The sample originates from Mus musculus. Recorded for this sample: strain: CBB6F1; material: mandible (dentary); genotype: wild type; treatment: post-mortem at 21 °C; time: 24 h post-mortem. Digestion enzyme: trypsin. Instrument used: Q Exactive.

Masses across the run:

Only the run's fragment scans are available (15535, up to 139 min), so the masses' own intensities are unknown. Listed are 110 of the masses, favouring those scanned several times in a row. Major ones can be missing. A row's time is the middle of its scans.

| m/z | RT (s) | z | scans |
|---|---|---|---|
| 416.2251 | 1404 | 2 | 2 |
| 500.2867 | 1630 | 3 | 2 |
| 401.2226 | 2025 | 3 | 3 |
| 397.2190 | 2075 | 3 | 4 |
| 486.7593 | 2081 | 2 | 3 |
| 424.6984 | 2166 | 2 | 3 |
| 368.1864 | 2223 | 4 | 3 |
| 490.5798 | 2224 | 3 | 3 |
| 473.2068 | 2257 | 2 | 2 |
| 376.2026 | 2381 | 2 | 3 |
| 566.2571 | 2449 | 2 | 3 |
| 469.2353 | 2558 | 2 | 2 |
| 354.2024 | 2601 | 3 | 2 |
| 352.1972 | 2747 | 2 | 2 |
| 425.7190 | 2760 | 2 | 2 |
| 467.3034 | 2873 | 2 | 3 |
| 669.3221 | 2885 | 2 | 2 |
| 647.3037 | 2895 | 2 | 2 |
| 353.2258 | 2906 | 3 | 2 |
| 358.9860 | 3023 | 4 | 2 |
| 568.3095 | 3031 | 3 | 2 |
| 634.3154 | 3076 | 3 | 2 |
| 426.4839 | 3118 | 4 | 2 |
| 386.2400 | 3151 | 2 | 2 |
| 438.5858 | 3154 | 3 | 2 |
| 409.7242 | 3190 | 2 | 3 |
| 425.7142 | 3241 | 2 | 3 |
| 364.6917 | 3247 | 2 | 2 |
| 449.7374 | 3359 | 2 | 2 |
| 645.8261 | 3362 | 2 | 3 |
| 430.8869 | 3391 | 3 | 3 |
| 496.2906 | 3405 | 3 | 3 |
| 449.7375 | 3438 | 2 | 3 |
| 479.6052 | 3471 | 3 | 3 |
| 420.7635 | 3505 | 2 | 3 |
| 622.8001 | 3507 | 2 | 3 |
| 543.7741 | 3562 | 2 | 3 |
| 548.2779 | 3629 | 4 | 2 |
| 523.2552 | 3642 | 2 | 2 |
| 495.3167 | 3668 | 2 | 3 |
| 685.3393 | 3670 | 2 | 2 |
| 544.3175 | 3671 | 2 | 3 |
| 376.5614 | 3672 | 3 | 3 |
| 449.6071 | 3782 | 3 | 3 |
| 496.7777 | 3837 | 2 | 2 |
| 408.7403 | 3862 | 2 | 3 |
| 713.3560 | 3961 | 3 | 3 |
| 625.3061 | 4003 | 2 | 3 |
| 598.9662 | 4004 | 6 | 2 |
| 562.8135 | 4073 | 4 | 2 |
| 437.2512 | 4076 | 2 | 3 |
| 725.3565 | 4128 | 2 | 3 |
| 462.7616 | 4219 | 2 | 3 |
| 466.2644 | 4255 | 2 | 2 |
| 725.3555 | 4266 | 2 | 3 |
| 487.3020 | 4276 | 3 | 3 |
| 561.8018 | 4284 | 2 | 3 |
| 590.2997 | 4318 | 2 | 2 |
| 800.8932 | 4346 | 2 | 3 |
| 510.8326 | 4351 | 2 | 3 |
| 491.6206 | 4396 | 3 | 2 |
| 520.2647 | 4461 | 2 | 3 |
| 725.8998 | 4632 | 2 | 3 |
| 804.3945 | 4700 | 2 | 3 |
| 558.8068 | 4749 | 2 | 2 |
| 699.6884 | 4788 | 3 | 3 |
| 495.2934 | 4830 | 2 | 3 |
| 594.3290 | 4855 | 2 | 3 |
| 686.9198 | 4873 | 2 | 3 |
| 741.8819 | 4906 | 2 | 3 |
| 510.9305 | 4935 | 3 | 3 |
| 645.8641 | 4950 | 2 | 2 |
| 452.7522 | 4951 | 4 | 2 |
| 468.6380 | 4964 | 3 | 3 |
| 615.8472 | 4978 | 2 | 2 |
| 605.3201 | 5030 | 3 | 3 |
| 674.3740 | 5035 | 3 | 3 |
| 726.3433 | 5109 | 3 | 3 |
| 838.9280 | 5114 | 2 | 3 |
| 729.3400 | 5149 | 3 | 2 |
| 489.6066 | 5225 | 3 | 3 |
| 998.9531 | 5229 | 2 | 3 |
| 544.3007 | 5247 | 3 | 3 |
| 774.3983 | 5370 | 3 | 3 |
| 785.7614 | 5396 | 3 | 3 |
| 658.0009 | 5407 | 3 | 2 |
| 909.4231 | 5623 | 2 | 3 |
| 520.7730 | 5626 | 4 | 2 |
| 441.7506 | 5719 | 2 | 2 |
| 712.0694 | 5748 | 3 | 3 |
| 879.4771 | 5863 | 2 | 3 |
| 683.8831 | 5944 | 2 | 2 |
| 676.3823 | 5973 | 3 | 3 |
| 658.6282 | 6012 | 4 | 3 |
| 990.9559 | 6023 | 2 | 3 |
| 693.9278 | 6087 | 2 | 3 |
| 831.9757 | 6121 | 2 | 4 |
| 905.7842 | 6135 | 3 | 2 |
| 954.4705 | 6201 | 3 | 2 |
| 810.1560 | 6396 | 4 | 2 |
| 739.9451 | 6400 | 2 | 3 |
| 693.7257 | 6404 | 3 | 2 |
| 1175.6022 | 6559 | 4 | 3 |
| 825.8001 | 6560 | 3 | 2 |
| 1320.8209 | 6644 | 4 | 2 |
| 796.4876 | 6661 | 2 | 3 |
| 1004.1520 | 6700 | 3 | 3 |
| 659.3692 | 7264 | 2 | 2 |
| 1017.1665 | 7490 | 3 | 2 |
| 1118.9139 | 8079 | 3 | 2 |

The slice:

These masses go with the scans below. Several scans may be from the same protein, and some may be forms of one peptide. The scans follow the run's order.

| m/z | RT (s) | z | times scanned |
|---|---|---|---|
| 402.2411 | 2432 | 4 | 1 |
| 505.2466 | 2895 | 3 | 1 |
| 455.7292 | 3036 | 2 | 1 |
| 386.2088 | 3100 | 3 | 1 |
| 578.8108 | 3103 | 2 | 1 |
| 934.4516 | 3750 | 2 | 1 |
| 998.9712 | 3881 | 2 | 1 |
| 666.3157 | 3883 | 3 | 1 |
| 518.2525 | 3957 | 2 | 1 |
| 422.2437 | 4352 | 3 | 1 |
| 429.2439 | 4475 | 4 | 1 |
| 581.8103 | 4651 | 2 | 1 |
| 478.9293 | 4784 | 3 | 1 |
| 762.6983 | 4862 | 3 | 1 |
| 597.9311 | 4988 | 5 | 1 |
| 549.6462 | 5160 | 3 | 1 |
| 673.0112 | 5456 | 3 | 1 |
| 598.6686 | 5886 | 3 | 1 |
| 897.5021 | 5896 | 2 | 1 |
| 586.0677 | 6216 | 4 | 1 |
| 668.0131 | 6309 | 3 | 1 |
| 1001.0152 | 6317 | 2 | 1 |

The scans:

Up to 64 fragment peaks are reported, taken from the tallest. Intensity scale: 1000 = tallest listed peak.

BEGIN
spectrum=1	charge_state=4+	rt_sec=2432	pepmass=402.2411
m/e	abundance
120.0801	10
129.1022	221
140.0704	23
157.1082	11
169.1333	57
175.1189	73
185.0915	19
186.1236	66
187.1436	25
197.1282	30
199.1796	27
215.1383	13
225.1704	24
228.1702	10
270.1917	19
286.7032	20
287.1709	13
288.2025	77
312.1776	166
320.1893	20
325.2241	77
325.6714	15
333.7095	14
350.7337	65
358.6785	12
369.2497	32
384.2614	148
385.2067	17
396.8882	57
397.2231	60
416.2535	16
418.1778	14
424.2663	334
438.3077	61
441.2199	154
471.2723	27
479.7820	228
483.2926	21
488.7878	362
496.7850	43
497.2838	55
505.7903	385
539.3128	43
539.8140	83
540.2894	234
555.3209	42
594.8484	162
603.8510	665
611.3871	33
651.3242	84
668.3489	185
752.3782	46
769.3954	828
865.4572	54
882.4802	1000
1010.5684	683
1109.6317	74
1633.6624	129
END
Top candidate: ITGKPVKLTQVEHR
Estimated confidence: 0.99
Other candidates: n/a
From: Pigment epithelium-derived factor (Serpinf1, P97298)
Peak annotations:
y_1-H2O	157.11
y_1	175.12
internal GK	186.12
a_2	187.14
b_2-H2O	197.13
b_2	215.14
internal VK	228.17
internal TGK	287.17
y_2	312.18
internal KPV	325.22
y_5-H2O^2	325.67
y_6^2	385.21
internal PVKL	438.31
y_3	441.22
y_8-H2O^2	496.79
y_8-NH3^2	497.28
y_8^2	505.79
y_4	540.29
y_9^2	555.32
y_10-H2O^2	594.85
y_10^2	603.85
y_5-NH3	651.32
y_5	668.35
y_6	769.40
y_7-NH3	865.46
y_7	882.48
y_8	1010.57
y_9	1109.63

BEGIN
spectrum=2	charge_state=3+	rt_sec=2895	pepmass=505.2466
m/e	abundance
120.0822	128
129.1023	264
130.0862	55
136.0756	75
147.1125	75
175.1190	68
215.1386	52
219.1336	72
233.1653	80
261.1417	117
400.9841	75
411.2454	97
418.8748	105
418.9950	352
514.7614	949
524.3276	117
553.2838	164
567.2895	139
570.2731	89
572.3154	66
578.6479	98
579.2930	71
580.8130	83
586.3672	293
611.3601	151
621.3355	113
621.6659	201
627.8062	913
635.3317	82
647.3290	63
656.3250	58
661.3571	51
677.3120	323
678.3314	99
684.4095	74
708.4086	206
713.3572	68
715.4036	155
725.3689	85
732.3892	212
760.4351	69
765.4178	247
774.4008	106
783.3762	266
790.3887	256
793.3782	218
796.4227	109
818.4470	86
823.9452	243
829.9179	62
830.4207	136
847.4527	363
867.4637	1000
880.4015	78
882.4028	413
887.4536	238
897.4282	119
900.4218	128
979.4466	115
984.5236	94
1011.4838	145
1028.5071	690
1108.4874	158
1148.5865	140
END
Top candidate: ASTPEPRPSEWEK
Estimated confidence: 0.85
Other candidates: anything else, 0.15
From: Band 4.1-like protein 2 (Epb41l2, O70318)
Peak annotations:
y_1-H2O	129.10
y_1-NH3	130.09
y_1	147.11
y_10^3	418.87
y_8^2	514.76
internal PRPSE	567.29
y_9-H2O^2	570.27
y_10^2	627.81
y_11^2	678.33
y_8-NH3	1011.48
y_8	1028.51

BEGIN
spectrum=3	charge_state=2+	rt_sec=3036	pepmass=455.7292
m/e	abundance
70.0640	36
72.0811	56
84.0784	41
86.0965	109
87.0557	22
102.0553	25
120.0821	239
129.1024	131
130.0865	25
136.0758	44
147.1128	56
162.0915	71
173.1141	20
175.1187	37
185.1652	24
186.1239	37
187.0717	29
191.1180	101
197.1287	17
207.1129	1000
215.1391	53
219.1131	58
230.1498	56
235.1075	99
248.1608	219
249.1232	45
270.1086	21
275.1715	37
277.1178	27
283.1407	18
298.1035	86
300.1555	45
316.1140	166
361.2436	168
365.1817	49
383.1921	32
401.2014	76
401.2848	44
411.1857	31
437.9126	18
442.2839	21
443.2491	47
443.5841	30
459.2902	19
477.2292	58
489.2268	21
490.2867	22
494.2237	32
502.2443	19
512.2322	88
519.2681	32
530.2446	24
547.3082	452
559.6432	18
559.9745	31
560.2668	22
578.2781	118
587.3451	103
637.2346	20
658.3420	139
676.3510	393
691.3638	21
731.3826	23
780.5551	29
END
Top candidate: SFEGELTK
Estimated confidence: 0.99
Other candidates: n/a
From: Pigment epithelium-derived factor (Serpinf1, P97298)
Peak annotations:
imm. L/I	86.10
imm. E	102.06
imm. F	120.08
y_1-H2O	129.10
y_1-NH3	130.09
y_1	147.11
internal EG	187.07
internal LT-H2O	197.13
a_2	207.11
internal LT	215.14
y_2-H2O	230.15
b_2	235.11
y_2	248.16
internal FE-CO	249.12
internal FE	277.12
internal EGE-H2O	298.10
internal GEL	300.16
internal EGE	316.11
y_3	361.24
internal GELT	401.20
y_4	490.29
y_5	547.31
y_6-H2O	658.34
y_6	676.35

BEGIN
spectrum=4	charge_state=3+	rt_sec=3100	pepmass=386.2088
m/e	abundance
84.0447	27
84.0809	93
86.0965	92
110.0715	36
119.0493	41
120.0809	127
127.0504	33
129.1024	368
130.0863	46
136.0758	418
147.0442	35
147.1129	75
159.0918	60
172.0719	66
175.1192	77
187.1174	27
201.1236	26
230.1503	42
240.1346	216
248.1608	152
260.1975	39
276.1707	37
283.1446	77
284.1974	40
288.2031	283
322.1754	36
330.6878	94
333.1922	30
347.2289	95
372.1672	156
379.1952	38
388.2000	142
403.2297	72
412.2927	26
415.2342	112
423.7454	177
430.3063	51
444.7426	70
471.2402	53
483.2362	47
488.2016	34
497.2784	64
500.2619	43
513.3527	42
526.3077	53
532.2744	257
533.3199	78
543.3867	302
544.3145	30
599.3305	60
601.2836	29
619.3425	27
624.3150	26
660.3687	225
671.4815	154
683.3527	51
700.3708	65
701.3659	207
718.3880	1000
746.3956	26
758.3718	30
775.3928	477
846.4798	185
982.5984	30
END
Top candidate: YFKGQWVTK
Estimated confidence: 0.99
Other candidates: n/a
From: Pigment epithelium-derived factor (Serpinf1, P97298)
Peak annotations:
imm. Q-NH3	84.04
imm. K-NH3	84.08
imm. F	120.08
y_1-H2O	129.10
y_1-NH3	130.09
imm. Y	136.08
y_1	147.11
imm. W	159.09
internal VT	201.12
y_2-H2O	230.15
y_6^3	240.13
y_2	248.16
internal FK	276.17
a_2	283.14
internal FKG	333.19
y_3	347.23
internal GQW	372.17
y_7-NH3^2	415.23
y_7^2	423.75
y_8^2	497.28
internal KGQW	500.26
b_5	624.32
y_6-H2O	700.37
y_6-NH3	701.37
y_6	718.39
y_7	846.48

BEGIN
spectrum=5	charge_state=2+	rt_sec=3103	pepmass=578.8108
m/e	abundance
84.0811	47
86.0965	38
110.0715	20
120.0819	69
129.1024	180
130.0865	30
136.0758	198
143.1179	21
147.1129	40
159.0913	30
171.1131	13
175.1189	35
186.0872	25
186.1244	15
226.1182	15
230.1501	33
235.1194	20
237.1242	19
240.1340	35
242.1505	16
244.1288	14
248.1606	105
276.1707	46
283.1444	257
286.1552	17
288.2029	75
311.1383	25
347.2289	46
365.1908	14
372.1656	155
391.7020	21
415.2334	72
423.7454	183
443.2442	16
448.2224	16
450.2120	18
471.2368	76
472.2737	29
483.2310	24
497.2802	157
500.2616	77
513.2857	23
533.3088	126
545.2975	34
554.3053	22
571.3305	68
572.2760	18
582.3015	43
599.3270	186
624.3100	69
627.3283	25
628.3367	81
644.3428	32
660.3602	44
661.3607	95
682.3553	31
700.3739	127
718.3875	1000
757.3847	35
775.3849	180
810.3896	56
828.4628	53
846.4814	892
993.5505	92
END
Same neutral mass as scan 4, in a different charge state and at about the same time. The peaks in common include that scan's b_5, y_1, y_2, y_3, y_6, y_7, y_7^2 and y_8^2.
Top candidate: YFKGQWVTK
Estimated confidence: 0.99
Other candidates: n/a
From: Pigment epithelium-derived factor (Serpinf1, P97298)
Peak annotations:
imm. K-NH3	84.08
imm. F	120.08
y_1-H2O	129.10
y_1-NH3	130.09
imm. Y	136.08
y_1	147.11
imm. W	159.09
internal GQ	186.09
internal KG	186.12
y_2-H2O	230.15
y_2	248.16
internal FK	276.17
a_2	283.14
internal WV	286.16
b_2	311.14
y_3	347.23
internal GQW	372.17
y_7-NH3^2	415.23
y_7^2	423.75
internal GQWV	471.24
y_8^2	497.28
internal KGQW	500.26
y_4	533.31
b_5	624.31
y_5-NH3	644.34
y_5	661.36
y_6-H2O	700.37
y_6	718.39
b_6	810.39
y_7	846.48
y_8	993.55

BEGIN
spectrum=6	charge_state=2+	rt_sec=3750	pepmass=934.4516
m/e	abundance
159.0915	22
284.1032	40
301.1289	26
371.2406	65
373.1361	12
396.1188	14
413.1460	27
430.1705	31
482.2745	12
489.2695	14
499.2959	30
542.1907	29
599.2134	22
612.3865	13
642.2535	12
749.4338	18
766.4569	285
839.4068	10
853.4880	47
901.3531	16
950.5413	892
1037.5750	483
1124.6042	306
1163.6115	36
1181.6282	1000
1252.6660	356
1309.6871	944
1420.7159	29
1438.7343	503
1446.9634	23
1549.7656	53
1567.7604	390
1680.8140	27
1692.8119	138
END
Top candidate: WNEEGAGSSPSPGLQPVR
Estimated confidence: 0.99
Other candidates: n/a
From: Pigment epithelium-derived factor (Serpinf1, P97298)
Peak annotations:
imm. W	159.09
b_2-NH3	284.10
b_2	301.13
y_3	371.24
internal NEE	373.14
b_3-NH3	413.15
b_3	430.17
y_4-NH3	482.27
y_4	499.30
b_4-NH3	542.19
b_5-NH3	599.21
y_5	612.39
y_7-NH3	749.43
y_7	766.46
y_8	853.49
y_9	950.54
y_10	1037.58
y_11	1124.60
y_12-H2O	1163.61
y_12	1181.63
y_13	1252.67
y_14	1309.69
y_15-H2O	1420.72
y_15	1438.73
y_16-H2O	1549.77
y_16	1567.76

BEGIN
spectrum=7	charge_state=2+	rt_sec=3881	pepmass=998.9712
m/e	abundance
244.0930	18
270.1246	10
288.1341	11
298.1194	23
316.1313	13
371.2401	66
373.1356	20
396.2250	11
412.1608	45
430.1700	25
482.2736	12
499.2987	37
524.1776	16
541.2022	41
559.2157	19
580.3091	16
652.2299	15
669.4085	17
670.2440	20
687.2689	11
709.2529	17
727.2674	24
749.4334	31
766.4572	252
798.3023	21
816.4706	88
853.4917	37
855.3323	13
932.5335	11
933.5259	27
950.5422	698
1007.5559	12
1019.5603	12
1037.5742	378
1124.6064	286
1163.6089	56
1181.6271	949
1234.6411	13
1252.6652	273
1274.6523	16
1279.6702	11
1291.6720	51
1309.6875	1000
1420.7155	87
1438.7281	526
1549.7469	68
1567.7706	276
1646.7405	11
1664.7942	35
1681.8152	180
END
Compared with scan 6, this peptide measures about 129.04 Da heavier. The peaks in common include that scan's y_9, y_10, y_11, y_12, y_13, y_14, y_15 and y_16. Shifted by that mass: scan 6's b_2 to 430.17 (b_3 here), b_3 to 559.22 (b_4 here).
Top candidate: EWNEEGAGSSPSPGLQPVR
Estimated confidence: 0.99
Other candidates: n/a
From: Pigment epithelium-derived factor (Serpinf1, P97298)
Peak annotations:
internal NE	244.09
a_2	288.13
b_2-H2O	298.12
b_2	316.13
y_3	371.24
internal NEE	373.14
internal PGLQ	396.23
b_3-H2O	412.16
b_3	430.17
y_4-NH3	482.27
y_4	499.30
b_4-H2O	541.20
b_4	559.22
internal PSPGLQ	580.31
y_6	669.41
b_5-H2O	670.24
b_6-H2O	727.27
y_7-NH3	749.43
y_7	766.46
b_7-H2O	798.30
y_8	853.49
b_8-H2O	855.33
y_9-H2O	932.53
y_9	950.54
y_10-H2O	1019.56
y_10	1037.57
y_11	1124.61
y_12-H2O	1163.61
y_12	1181.63
y_13	1252.67
y_14-H2O	1291.67
y_14	1309.69
y_15-H2O	1420.72
y_15	1438.73
y_16	1567.77
y_17-NH3	1664.79
y_17	1681.82

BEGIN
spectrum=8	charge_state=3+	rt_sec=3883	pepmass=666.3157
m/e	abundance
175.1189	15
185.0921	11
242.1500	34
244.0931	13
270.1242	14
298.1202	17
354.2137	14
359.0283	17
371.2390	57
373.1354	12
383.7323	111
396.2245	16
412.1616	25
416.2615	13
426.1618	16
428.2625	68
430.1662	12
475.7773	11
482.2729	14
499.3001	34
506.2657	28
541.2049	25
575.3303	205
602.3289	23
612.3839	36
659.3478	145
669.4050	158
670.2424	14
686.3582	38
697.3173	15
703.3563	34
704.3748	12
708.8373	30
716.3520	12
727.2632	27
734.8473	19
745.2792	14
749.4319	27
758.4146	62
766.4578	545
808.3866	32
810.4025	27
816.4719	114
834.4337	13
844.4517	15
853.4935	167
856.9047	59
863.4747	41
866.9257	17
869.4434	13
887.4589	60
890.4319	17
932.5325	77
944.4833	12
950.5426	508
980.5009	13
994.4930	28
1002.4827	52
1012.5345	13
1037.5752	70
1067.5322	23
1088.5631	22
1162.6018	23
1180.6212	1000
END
Same neutral mass as scan 7, at another charge and at about the same time. Recurring here: scan 7's y_3, y_4, y_6, y_7, y_8, y_9 and y_10.
Top candidate: EWNEEGAGSSPSPGLQPVR
Estimated confidence: 0.99
Other candidates: n/a
From: Pigment epithelium-derived factor (Serpinf1, P97298)
Peak annotations:
y_1	175.12
internal SP	185.09
internal LQ	242.15
internal NE	244.09
b_2-H2O	298.12
y_3-NH3	354.21
y_3	371.24
internal NEE	373.14
y_7^2	383.73
internal PGLQ	396.22
b_3-H2O	412.16
y_9^2	475.78
y_4-NH3	482.27
y_4	499.30
b_4-H2O	541.20
y_5	612.38
y_6	669.41
b_5-H2O	670.24
b_6-H2O	727.26
b_6	745.28
y_7-NH3	749.43
y_7	766.46
y_8	853.49
y_9-H2O	932.53
y_9	950.54
y_10	1037.58

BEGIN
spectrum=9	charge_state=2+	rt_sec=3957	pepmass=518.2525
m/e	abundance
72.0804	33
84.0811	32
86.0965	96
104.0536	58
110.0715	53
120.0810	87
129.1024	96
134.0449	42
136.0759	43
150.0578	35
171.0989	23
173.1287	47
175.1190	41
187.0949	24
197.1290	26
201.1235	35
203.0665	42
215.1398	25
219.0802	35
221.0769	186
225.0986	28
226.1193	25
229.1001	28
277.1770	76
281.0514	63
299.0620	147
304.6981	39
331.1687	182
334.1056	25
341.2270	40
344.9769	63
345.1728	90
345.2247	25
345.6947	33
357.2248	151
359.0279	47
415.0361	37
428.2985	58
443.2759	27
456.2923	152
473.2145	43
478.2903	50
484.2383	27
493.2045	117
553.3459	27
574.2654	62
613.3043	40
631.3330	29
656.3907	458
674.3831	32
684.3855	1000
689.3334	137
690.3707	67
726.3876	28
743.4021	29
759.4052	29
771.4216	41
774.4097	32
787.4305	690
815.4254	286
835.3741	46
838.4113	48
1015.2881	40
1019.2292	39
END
Top candidate: TVRVPMMSD
Estimated confidence: 0.99
Other candidates: n/a
From: Pigment epithelium-derived factor (Serpinf1, P97298)
Peak annotations:
imm. V	72.08
imm. M	104.05
y_1	134.04
a_2	173.13
b_2	201.12
y_2-H2O	203.07
y_2	221.08
b_5^2	277.18
y_3-H2O	334.11
b_3	357.22
a_4	428.30
b_4	456.29
b_5	553.35
a_6	656.39
b_6	684.39
a_7	787.43
b_7	815.43
y_7	835.37

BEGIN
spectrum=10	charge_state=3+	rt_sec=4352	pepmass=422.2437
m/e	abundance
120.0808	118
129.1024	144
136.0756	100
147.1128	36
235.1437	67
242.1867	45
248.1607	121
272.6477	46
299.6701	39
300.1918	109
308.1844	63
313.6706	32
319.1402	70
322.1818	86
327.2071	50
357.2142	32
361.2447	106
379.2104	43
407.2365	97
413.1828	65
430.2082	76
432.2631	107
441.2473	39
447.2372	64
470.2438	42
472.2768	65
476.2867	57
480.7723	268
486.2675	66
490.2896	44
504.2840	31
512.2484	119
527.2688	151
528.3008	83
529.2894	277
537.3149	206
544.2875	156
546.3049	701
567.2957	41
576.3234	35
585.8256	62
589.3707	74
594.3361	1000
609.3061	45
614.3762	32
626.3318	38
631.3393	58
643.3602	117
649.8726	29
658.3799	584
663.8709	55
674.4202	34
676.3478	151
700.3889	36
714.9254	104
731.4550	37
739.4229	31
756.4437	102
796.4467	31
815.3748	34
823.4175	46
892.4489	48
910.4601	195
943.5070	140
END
Against scan 3, the neutral mass is about 354.27 Da heavier. Shared peaks include scan 3's y_1, y_2, y_3, y_4 and y_6. Shifted by that mass: that scan's b_2 to 589.37 (b_5 here).
Top candidate: LKLSFEGELTK
Estimated confidence: 0.99
Other candidates: n/a
From: Pigment epithelium-derived factor (Serpinf1, P97298)
Peak annotations:
imm. F	120.08
y_1-H2O	129.10
y_1	147.11
b_2	242.19
y_2	248.16
y_3	361.24
b_7-H2O^2	379.21
y_4-H2O	472.28
internal KLSF	476.29
y_4	490.29
y_10^2	576.32
b_5	589.37
y_6	676.35
y_7	823.42
y_8-H2O	892.45
y_8	910.46

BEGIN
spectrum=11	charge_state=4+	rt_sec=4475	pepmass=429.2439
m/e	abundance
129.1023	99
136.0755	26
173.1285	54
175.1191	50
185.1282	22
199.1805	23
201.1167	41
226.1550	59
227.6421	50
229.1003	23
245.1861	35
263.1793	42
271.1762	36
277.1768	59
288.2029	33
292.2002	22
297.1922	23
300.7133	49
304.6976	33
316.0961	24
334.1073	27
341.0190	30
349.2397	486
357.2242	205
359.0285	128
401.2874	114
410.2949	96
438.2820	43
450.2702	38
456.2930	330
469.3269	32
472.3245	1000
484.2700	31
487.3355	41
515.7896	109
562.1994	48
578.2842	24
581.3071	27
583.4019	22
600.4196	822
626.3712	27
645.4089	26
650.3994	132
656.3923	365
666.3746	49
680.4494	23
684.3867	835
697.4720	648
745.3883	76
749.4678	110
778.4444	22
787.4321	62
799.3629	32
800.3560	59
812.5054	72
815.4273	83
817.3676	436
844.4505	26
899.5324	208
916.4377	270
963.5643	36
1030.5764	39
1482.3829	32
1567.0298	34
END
Compared with scan 9, the neutral mass is about 678.46 Da heavier. The peaks in common include that scan's b_3, b_4, b_5^2, b_6 and b_7. Moved by the same mass: scan 9's y_1 to 812.51 (y_7 here), y_2 to 899.53 (y_8 here).
Top candidate: TVRVPMMSDPKAILR
Estimated confidence: 0.99
Other candidates: n/a
From: Pigment epithelium-derived factor (Serpinf1, P97298)
Peak annotations:
a_2	173.13
y_1	175.12
internal AI	185.13
internal PK	226.16
internal PM	229.10
y_2-NH3	271.18
b_5^2	277.18
y_2	288.20
y_5-NH3^2	292.20
internal PKA	297.19
y_5^2	300.71
internal MSD-H2O	316.10
internal MSD	334.11
y_6^2	349.24
b_3	357.22
y_3	401.29
b_4-H2O	438.28
y_8^2	450.27
b_4	456.29
y_4	472.32
internal RVPM	484.27
y_9^2	515.79
internal PMMSD	562.20
y_10^2	581.31
y_5	600.42
a_6	656.39
b_6-H2O	666.37
y_6-NH3	680.45
b_6	684.39
y_6	697.47
a_7	787.43
y_7	812.51
b_7	815.43
y_8	899.53
y_9	1030.58

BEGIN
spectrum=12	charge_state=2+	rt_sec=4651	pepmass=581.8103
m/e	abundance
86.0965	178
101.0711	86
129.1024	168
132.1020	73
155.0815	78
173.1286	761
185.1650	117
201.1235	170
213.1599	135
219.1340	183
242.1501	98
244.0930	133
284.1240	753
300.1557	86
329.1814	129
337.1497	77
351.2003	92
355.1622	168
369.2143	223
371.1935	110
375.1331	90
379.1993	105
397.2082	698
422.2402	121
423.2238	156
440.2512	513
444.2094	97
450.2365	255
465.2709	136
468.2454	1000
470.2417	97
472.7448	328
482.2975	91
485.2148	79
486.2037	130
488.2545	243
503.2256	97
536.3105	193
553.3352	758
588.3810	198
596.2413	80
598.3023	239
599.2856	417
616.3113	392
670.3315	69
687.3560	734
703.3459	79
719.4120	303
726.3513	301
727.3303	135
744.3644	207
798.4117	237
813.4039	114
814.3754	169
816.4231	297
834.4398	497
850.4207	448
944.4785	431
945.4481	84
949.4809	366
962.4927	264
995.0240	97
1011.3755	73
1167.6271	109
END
Top candidate: SLQDMKLQSL
Estimated confidence: 0.99
Other candidates: n/a
From: Pigment epithelium-derived factor (Serpinf1, P97298)
Peak annotations:
imm. L/I	86.10
imm. Q	101.07
y_1	132.10
a_2	173.13
b_2	201.12
y_2	219.13
b_3	329.18
y_6-H2O^2	351.20
internal QDM	375.13
b_4	444.21
b_8^2	472.74
internal DMKL	488.25
internal QDMK	503.23
b_6	703.35
y_6	719.41
b_7-H2O	798.41
b_7	816.42
y_7	834.44
b_8	944.48
y_8	962.49

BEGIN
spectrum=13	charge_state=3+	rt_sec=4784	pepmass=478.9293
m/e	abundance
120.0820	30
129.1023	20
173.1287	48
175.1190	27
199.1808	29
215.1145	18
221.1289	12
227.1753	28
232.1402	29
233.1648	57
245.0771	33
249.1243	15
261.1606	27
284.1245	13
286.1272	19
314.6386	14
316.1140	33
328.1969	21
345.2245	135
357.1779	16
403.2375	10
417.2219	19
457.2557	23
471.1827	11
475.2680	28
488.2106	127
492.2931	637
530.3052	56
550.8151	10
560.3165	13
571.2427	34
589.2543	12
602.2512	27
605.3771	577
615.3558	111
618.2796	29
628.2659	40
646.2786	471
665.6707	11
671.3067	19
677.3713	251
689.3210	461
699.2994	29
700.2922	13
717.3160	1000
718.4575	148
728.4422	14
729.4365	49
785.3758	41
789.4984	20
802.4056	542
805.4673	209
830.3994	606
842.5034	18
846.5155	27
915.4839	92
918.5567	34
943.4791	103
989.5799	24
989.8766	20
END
Top candidate: RDTDTGALLFIGR
Estimated confidence: 0.99
Other candidates: n/a
From: Pigment epithelium-derived factor (Serpinf1, P97298)
Peak annotations:
imm. F	120.08
y_1	175.12
internal LL-CO	199.18
y_2-NH3	215.11
internal LL	227.18
y_2	232.14
internal LF-CO	233.16
internal LF	261.16
b_5-H2O^2	286.13
b_6-H2O^2	314.64
y_3-NH3	328.20
y_3	345.22
b_4-NH3	471.18
y_4-NH3	475.27
b_4	488.21
y_4	492.29
b_5-H2O	571.24
b_5	589.25
y_5	605.38
a_6	618.28
b_6-H2O	628.27
b_6	646.28
a_7	689.32
b_7-H2O	699.30
b_7-NH3	700.29
b_7	717.32
y_6	718.46
y_7	789.50
a_8	802.41
b_8	830.40
y_8	846.52
a_9	915.48
b_9	943.48

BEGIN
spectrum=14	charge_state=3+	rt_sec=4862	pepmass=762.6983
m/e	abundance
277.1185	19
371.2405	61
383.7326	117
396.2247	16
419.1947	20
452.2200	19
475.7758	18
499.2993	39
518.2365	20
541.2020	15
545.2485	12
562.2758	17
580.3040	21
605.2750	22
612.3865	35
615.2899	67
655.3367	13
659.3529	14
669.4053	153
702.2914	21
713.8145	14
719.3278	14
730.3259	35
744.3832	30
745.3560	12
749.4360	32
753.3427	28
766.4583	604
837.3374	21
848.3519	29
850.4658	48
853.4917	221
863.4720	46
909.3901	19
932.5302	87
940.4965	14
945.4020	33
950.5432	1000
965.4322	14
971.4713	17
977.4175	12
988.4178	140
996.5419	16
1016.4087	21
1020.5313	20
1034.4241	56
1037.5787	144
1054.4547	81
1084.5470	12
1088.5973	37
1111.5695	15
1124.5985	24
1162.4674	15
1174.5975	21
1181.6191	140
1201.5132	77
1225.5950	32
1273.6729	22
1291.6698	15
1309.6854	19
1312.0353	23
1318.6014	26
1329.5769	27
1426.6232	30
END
Relative to scan 7, the neutral mass is about 289.15 Da heavier. Recurring here: that scan's y_6, y_7, y_8, y_9, y_10, y_11, y_12 and y_14. Shifted by that mass: that scan's b_2 to 605.28 (b_5 here), b_3 to 719.33 (b_6 here), b_4 to 848.35 (b_7 here).
Top candidate: AAFEWNEEGAGSSPSPGLQPVR
Estimated confidence: 0.99
Other candidates: n/a
From: Pigment epithelium-derived factor (Serpinf1, P97298)
Peak annotations:
internal FE	277.12
y_3	371.24
y_7^2	383.73
internal PGLQ	396.22
b_4	419.19
y_9^2	475.78
y_4	499.30
b_5	605.28
y_5	612.39
y_14^2	655.34
y_6	669.41
b_6-NH3	702.29
b_6	719.33
y_7-NH3	749.44
y_7	766.46
b_7	848.35
y_8	853.49
y_9-H2O	932.53
y_9	950.54
b_8	977.42
b_9-H2O	1016.41
y_10-NH3	1020.53
b_9	1034.42
y_10	1037.58
y_11	1124.60
b_11	1162.47
y_12	1181.62
y_14-H2O	1291.67
y_14	1309.69

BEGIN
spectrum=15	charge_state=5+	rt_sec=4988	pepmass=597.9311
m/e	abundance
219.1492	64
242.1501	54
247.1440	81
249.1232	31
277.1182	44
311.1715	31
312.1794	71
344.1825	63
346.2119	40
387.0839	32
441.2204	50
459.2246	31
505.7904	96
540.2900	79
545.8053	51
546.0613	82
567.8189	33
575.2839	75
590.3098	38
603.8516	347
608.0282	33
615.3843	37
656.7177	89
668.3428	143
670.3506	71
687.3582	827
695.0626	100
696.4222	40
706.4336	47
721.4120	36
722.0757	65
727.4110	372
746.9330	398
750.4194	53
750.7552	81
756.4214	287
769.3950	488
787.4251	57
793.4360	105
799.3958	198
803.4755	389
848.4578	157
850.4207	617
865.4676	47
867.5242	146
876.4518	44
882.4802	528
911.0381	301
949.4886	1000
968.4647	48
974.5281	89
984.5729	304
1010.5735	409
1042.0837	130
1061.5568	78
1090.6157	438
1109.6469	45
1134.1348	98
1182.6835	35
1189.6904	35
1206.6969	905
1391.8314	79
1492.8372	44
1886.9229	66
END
Top candidate: LQSLFESPDFSKITGKPVKLTQVEHR with an M+1 precursor
Estimated confidence: 0.99
Other candidates: n/a
From: Pigment epithelium-derived factor (Serpinf1, P97298)
Peak annotations:
b_2	242.15
internal FE-CO	249.12
internal FE	277.12
b_3-H2O	311.17
y_2	312.18
y_3	441.22
y_8^2	505.79
y_4	540.29
internal PDFSK	575.28
y_10^2	603.85
y_17^3	656.72
y_5	668.34
y_18^3	695.06
y_19^3	727.41
y_13^2	746.93
y_20^3	756.42
y_6	769.40
y_14^2	803.48
y_22^3	848.46
y_15^2	867.52
y_7	882.48
y_16^2	911.04
y_17^2	984.57
y_8	1010.57
y_18^2	1042.08
y_19^2	1090.62
y_9	1109.65
y_20^2	1134.13
y_10	1206.70

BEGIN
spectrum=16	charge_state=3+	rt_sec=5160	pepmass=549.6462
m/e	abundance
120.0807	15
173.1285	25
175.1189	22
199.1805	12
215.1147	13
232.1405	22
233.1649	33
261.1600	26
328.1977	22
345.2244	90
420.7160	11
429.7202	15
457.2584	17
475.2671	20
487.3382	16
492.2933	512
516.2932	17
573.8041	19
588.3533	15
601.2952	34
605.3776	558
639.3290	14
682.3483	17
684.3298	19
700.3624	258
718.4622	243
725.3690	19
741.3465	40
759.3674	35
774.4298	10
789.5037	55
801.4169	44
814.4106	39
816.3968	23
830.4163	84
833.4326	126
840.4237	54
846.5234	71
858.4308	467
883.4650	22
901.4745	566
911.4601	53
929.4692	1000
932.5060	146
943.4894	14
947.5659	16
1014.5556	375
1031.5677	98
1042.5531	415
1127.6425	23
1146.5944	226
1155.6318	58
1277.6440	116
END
Against scan 13, this peptide measures about 212.15 Da heavier. Shared peaks include scan 13's y_1, y_2, y_3, y_4, y_5, y_6, y_7 and y_8. Moved by the same mass: that scan's b_4 to 700.36 (b_6 here), b_5 to 801.42 (b_7 here), b_6 to 858.43 (b_8 here), b_7 to 929.47 (b_9 here), b_8 to 1042.55 (b_10 here).
Top candidate: VLRDTDTGALLFIGR
Estimated confidence: 0.99
Other candidates: n/a
From: Pigment epithelium-derived factor (Serpinf1, P97298)
Peak annotations:
imm. F	120.08
y_1	175.12
y_2-NH3	215.11
y_2	232.14
internal LF-CO	233.16
internal LF	261.16
y_3-NH3	328.20
y_3	345.22
b_8-H2O^2	420.72
b_8^2	429.72
y_4-NH3	475.27
y_4	492.29
y_5-NH3	588.35
y_5	605.38
b_6-H2O	682.35
b_6	700.36
y_6	718.46
y_14^2	774.43
y_7	789.50
b_7	801.42
b_8-H2O	840.42
y_8	846.52
b_8	858.43
a_9	901.47
b_9-H2O	911.46
b_9	929.47
y_9	947.57
a_10	1014.56
b_10	1042.55
a_11	1127.64
b_11	1155.63

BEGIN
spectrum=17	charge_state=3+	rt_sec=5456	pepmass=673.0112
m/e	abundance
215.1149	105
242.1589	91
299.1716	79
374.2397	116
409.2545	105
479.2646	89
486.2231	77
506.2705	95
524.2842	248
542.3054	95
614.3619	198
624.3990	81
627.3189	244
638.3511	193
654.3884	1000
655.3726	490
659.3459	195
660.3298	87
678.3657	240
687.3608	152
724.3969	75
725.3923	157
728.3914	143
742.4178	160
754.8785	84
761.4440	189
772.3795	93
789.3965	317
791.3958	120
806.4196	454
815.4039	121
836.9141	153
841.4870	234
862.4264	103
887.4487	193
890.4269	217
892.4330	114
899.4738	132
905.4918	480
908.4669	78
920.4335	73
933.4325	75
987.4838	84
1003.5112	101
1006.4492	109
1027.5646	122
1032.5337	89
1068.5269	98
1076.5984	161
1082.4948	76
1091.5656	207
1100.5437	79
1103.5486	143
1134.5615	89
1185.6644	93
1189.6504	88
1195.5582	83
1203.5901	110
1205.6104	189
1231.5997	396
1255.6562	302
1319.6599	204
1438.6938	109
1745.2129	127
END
Top candidate: VDLQEINNWVQAQM[Oxidation]KGK
Estimated confidence: 0.90
Other candidates: n/a
From: Pigment epithelium-derived factor (Serpinf1, P97298)
Peak annotations:
internal VQA	299.17
y_4	479.26
internal DLQE	486.22
y_6-CH4SO	614.36
y_11^2	660.33
y_6	678.37
y_7-CH4SO	742.42
y_7-NH3	789.40
y_7	806.42
y_14-NH3^2	836.91
y_8-CH4SO	841.49
y_8	905.49
y_9-CH4SO	1027.56
y_9	1091.57
y_10	1205.61
y_11-CH4SO	1255.66
y_11	1319.66

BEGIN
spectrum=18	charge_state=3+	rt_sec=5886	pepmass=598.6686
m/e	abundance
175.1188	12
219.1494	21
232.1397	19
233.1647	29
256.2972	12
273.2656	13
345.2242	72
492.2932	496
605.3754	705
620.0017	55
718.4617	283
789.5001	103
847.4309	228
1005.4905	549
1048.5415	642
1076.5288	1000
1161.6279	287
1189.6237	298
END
Against scan 16, this peptide measures about 147.07 Da heavier. Recurring here: scan 16's y_1, y_2, y_3, y_4, y_5, y_6 and y_7. Shifted by that mass: scan 16's b_6 to 847.43 (b_7 here), b_8 to 1005.49 (b_9 here), b_9 to 1076.53 (b_10 here), b_10 to 1189.62 (b_11 here).
Top candidate: FVLRDTDTGALLFIGR
Estimated confidence: 0.99
Other candidates: n/a
From: Pigment epithelium-derived factor (Serpinf1, P97298)
Peak annotations:
y_1	175.12
a_2	219.15
y_2	232.14
y_3	345.22
y_4	492.29
y_5	605.38
y_6	718.46
y_7	789.50
b_7	847.43
b_9	1005.49
a_10	1048.54
b_10	1076.53
a_11	1161.63
b_11	1189.62

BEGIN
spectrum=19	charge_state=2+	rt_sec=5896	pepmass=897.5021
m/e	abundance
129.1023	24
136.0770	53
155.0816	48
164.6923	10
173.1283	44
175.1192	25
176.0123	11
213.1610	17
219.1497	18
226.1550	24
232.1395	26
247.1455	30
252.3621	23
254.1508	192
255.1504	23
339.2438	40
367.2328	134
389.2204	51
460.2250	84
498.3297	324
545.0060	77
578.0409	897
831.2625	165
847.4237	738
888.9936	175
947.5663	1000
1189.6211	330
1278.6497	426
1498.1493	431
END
The same neutral mass as scan 18, at another charge and at about the same time. Recurring here: scan 18's b_7, b_11, y_1 and y_2.
Top candidate: FVLRDTDTGALLFIGR
Estimated confidence: 0.85
Other candidates: anything else, 0.15
From: Pigment epithelium-derived factor (Serpinf1, P97298)
Peak annotations:
y_1	175.12
internal VL	213.16
a_2	219.15
y_2	232.14
b_2	247.15
b_7	847.42
precursor-NH3^2	888.99
y_9	947.57
b_11	1189.62
y_12	1278.65

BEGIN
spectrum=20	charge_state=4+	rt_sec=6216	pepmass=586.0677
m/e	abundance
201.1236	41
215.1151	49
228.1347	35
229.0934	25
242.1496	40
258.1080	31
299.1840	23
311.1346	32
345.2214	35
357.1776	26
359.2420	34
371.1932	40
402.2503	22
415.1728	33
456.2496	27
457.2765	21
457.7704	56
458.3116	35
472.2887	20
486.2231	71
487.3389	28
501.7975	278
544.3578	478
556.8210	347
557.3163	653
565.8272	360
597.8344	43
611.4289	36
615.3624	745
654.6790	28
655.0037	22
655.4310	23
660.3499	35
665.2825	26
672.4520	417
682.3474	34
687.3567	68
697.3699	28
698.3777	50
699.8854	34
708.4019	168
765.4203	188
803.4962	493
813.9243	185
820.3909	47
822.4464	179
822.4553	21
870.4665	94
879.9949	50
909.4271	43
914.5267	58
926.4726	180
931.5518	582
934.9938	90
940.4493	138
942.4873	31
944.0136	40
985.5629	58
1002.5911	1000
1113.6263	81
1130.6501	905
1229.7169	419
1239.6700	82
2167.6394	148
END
Relative to scan 17, the neutral mass is about 324.23 Da heavier. Shifted by that mass, divided by the ion's charge: that scan's y_4 to 803.50 (y_7 here), y_6 to 1002.59 (y_9 here), y_7 to 1130.65 (y_10 here), y_8 to 1229.72 (y_11 here), y_11^2 to 822.45 (y_14^2 here).
Top candidate: VDLQEINNWVQAQMKGKIAR
Estimated confidence: 0.99
Other candidates: n/a
From: Pigment epithelium-derived factor (Serpinf1, P97298)
Peak annotations:
internal IN	228.13
internal NN	229.09
internal LQ	242.15
internal QE	258.11
internal DLQ	357.18
y_3	359.24
internal LQE	371.19
y_7^2	402.25
internal NNW	415.17
b_4	456.25
y_8-NH3^2	457.77
internal DLQE	486.22
y_4	487.34
y_9^2	501.80
y_5	544.36
y_10-NH3^2	557.32
y_10^2	565.83
y_11^2	615.36
y_6-NH3	655.43
y_6	672.45
b_6	698.38
y_12-NH3^2	699.89
y_12^2	708.40
y_13^2	765.42
y_7	803.50
y_14-NH3^2	813.92
y_14^2	822.45
y_15-NH3^2	870.47
b_8-NH3	909.43
y_8-NH3	914.53
y_8	931.55
y_16-NH3^2	934.99
y_9-NH3	985.56
y_9	1002.59
y_10-NH3	1113.63
y_10	1130.65
y_11	1229.72

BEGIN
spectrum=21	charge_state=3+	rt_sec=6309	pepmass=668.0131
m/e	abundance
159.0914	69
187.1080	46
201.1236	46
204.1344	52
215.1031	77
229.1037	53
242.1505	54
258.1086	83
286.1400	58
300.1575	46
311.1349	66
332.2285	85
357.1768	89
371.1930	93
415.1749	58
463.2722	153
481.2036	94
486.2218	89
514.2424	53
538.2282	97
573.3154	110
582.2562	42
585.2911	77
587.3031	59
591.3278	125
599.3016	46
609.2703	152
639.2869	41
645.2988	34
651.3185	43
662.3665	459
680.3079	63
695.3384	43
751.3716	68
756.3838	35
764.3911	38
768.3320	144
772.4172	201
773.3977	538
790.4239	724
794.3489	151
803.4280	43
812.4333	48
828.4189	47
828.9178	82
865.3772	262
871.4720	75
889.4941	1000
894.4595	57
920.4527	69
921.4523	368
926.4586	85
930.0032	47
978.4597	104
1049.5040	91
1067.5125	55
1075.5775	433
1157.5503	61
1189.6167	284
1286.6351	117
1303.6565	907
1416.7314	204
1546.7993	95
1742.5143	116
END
Top candidate: VDLQEINNWVQAQMKGK with an M+1 precursor
Estimated confidence: 0.99
Other candidates: n/a
From: Pigment epithelium-derived factor (Serpinf1, P97298)
Peak annotations:
imm. W	159.09
a_2	187.11
y_2	204.13
b_2	215.10
internal LQ	242.15
internal QE	258.11
y_3	332.23
internal DLQ	357.18
internal LQE	371.19
internal NNW	415.17
y_4	463.27
internal DLQE	486.22
internal NNWV	514.24
b_5	585.29
y_5	591.33
y_6	662.37
y_13-H2O^2	764.39
y_13^2	773.40
y_7	790.42
y_14-H2O^2	828.42
y_14-NH3^2	828.92
y_8	889.49
b_8	926.46
y_9	1075.58
y_10	1189.62
y_11-NH3	1286.64
y_11	1303.66
y_12	1416.73

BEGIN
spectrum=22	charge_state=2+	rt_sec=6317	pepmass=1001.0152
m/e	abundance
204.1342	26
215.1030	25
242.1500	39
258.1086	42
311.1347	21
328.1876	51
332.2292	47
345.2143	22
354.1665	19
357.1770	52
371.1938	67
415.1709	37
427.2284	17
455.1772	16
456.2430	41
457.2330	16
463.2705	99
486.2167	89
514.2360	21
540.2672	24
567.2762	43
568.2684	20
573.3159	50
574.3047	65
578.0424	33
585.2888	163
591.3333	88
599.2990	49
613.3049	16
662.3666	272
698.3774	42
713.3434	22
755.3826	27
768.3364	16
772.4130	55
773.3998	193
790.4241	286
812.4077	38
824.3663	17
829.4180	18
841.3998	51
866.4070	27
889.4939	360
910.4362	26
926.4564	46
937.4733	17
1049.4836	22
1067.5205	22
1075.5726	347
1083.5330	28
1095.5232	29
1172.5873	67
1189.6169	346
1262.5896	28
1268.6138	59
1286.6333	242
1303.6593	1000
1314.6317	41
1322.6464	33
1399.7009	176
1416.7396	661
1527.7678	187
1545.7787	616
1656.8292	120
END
Against scan 17, this peptide measures about 16.00 Da lighter. Moved by the same mass: scan 17's y_4 to 463.27, y_6 to 662.37, y_7 to 790.42, y_8 to 889.49, y_9 to 1075.57.
Top candidate: VDLQEINNWVQAQMKGK
Estimated confidence: 0.99
Other candidates: n/a
From: Pigment epithelium-derived factor (Serpinf1, P97298)
Peak annotations:
y_2	204.13
b_2	215.10
internal LQ	242.15
internal QE	258.11
b_3	328.19
y_3	332.23
internal DLQ	357.18
internal LQE	371.19
internal NNW	415.17
internal VQAQ	427.23
b_4	456.24
y_4	463.27
internal DLQE	486.22
b_5-H2O	567.28
b_5-NH3	568.27
y_5-NH3	574.30
b_5	585.29
y_5	591.33
y_6	662.37
b_6	698.38
y_13^2	773.40
y_7	790.42
y_8	889.49
b_8	926.46
y_9	1075.57
y_10-NH3	1172.59
y_10	1189.62
y_11-NH3	1286.63
y_11	1303.66
b_11-NH3	1322.65
y_12	1416.74
y_13-H2O	1527.77
y_13	1545.78
y_14-NH3	1656.83

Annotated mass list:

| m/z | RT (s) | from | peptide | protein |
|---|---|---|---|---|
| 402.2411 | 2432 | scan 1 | ITGKPVKLTQVEHR | Serpinf1 |
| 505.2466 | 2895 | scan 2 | ASTPEPRPSEWEK | Epb41l2 |
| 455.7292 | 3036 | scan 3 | SFEGELTK | Serpinf1 |
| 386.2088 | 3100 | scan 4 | YFKGQWVTK | Serpinf1 |
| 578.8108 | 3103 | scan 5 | YFKGQWVTK | Serpinf1 |
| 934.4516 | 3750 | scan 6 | WNEEGAGSSPSPGLQPVR | Serpinf1 |
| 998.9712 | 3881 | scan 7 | EWNEEGAGSSPSPGLQPVR | Serpinf1 |
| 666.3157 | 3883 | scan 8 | EWNEEGAGSSPSPGLQPVR | Serpinf1 |
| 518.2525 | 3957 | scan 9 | TVRVPMMSD | Serpinf1 |
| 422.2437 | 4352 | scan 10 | LKLSFEGELTK | Serpinf1 |
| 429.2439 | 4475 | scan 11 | TVRVPMMSDPKAILR | Serpinf1 |
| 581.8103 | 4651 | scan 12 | SLQDMKLQSL | Serpinf1 |
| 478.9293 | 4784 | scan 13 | RDTDTGALLFIGR | Serpinf1 |
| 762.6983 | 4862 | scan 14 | AAFEWNEEGAGSSPSPGLQPVR | Serpinf1 |
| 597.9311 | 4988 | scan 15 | LQSLFESPDFSKITGKPVKLTQVEHR with an M+1 precursor | Serpinf1 |
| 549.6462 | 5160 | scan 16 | VLRDTDTGALLFIGR | Serpinf1 |
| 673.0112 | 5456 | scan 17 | VDLQEINNWVQAQM[Oxidation]KGK | Serpinf1 |
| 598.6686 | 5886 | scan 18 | FVLRDTDTGALLFIGR | Serpinf1 |
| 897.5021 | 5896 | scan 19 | FVLRDTDTGALLFIGR | Serpinf1 |
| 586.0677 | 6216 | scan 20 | VDLQEINNWVQAQMKGKIAR | Serpinf1 |
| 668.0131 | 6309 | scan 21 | VDLQEINNWVQAQMKGK with an M+1 precursor | Serpinf1 |
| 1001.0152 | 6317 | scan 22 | VDLQEINNWVQAQMKGK | Serpinf1 |

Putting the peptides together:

- Scans 1, 3, 4, 5, 6, 7, 8, 9, 10, 11, 12, 13, 14, 15, 16, 17, 18, 19, 20, 21 and 22: 16 peptides of Pigment epithelium-derived factor (Serpinf1, P97298). These scans cover residues 174-193, 211-219, 237-251, 316-380 and 395-410 of its 417 residues.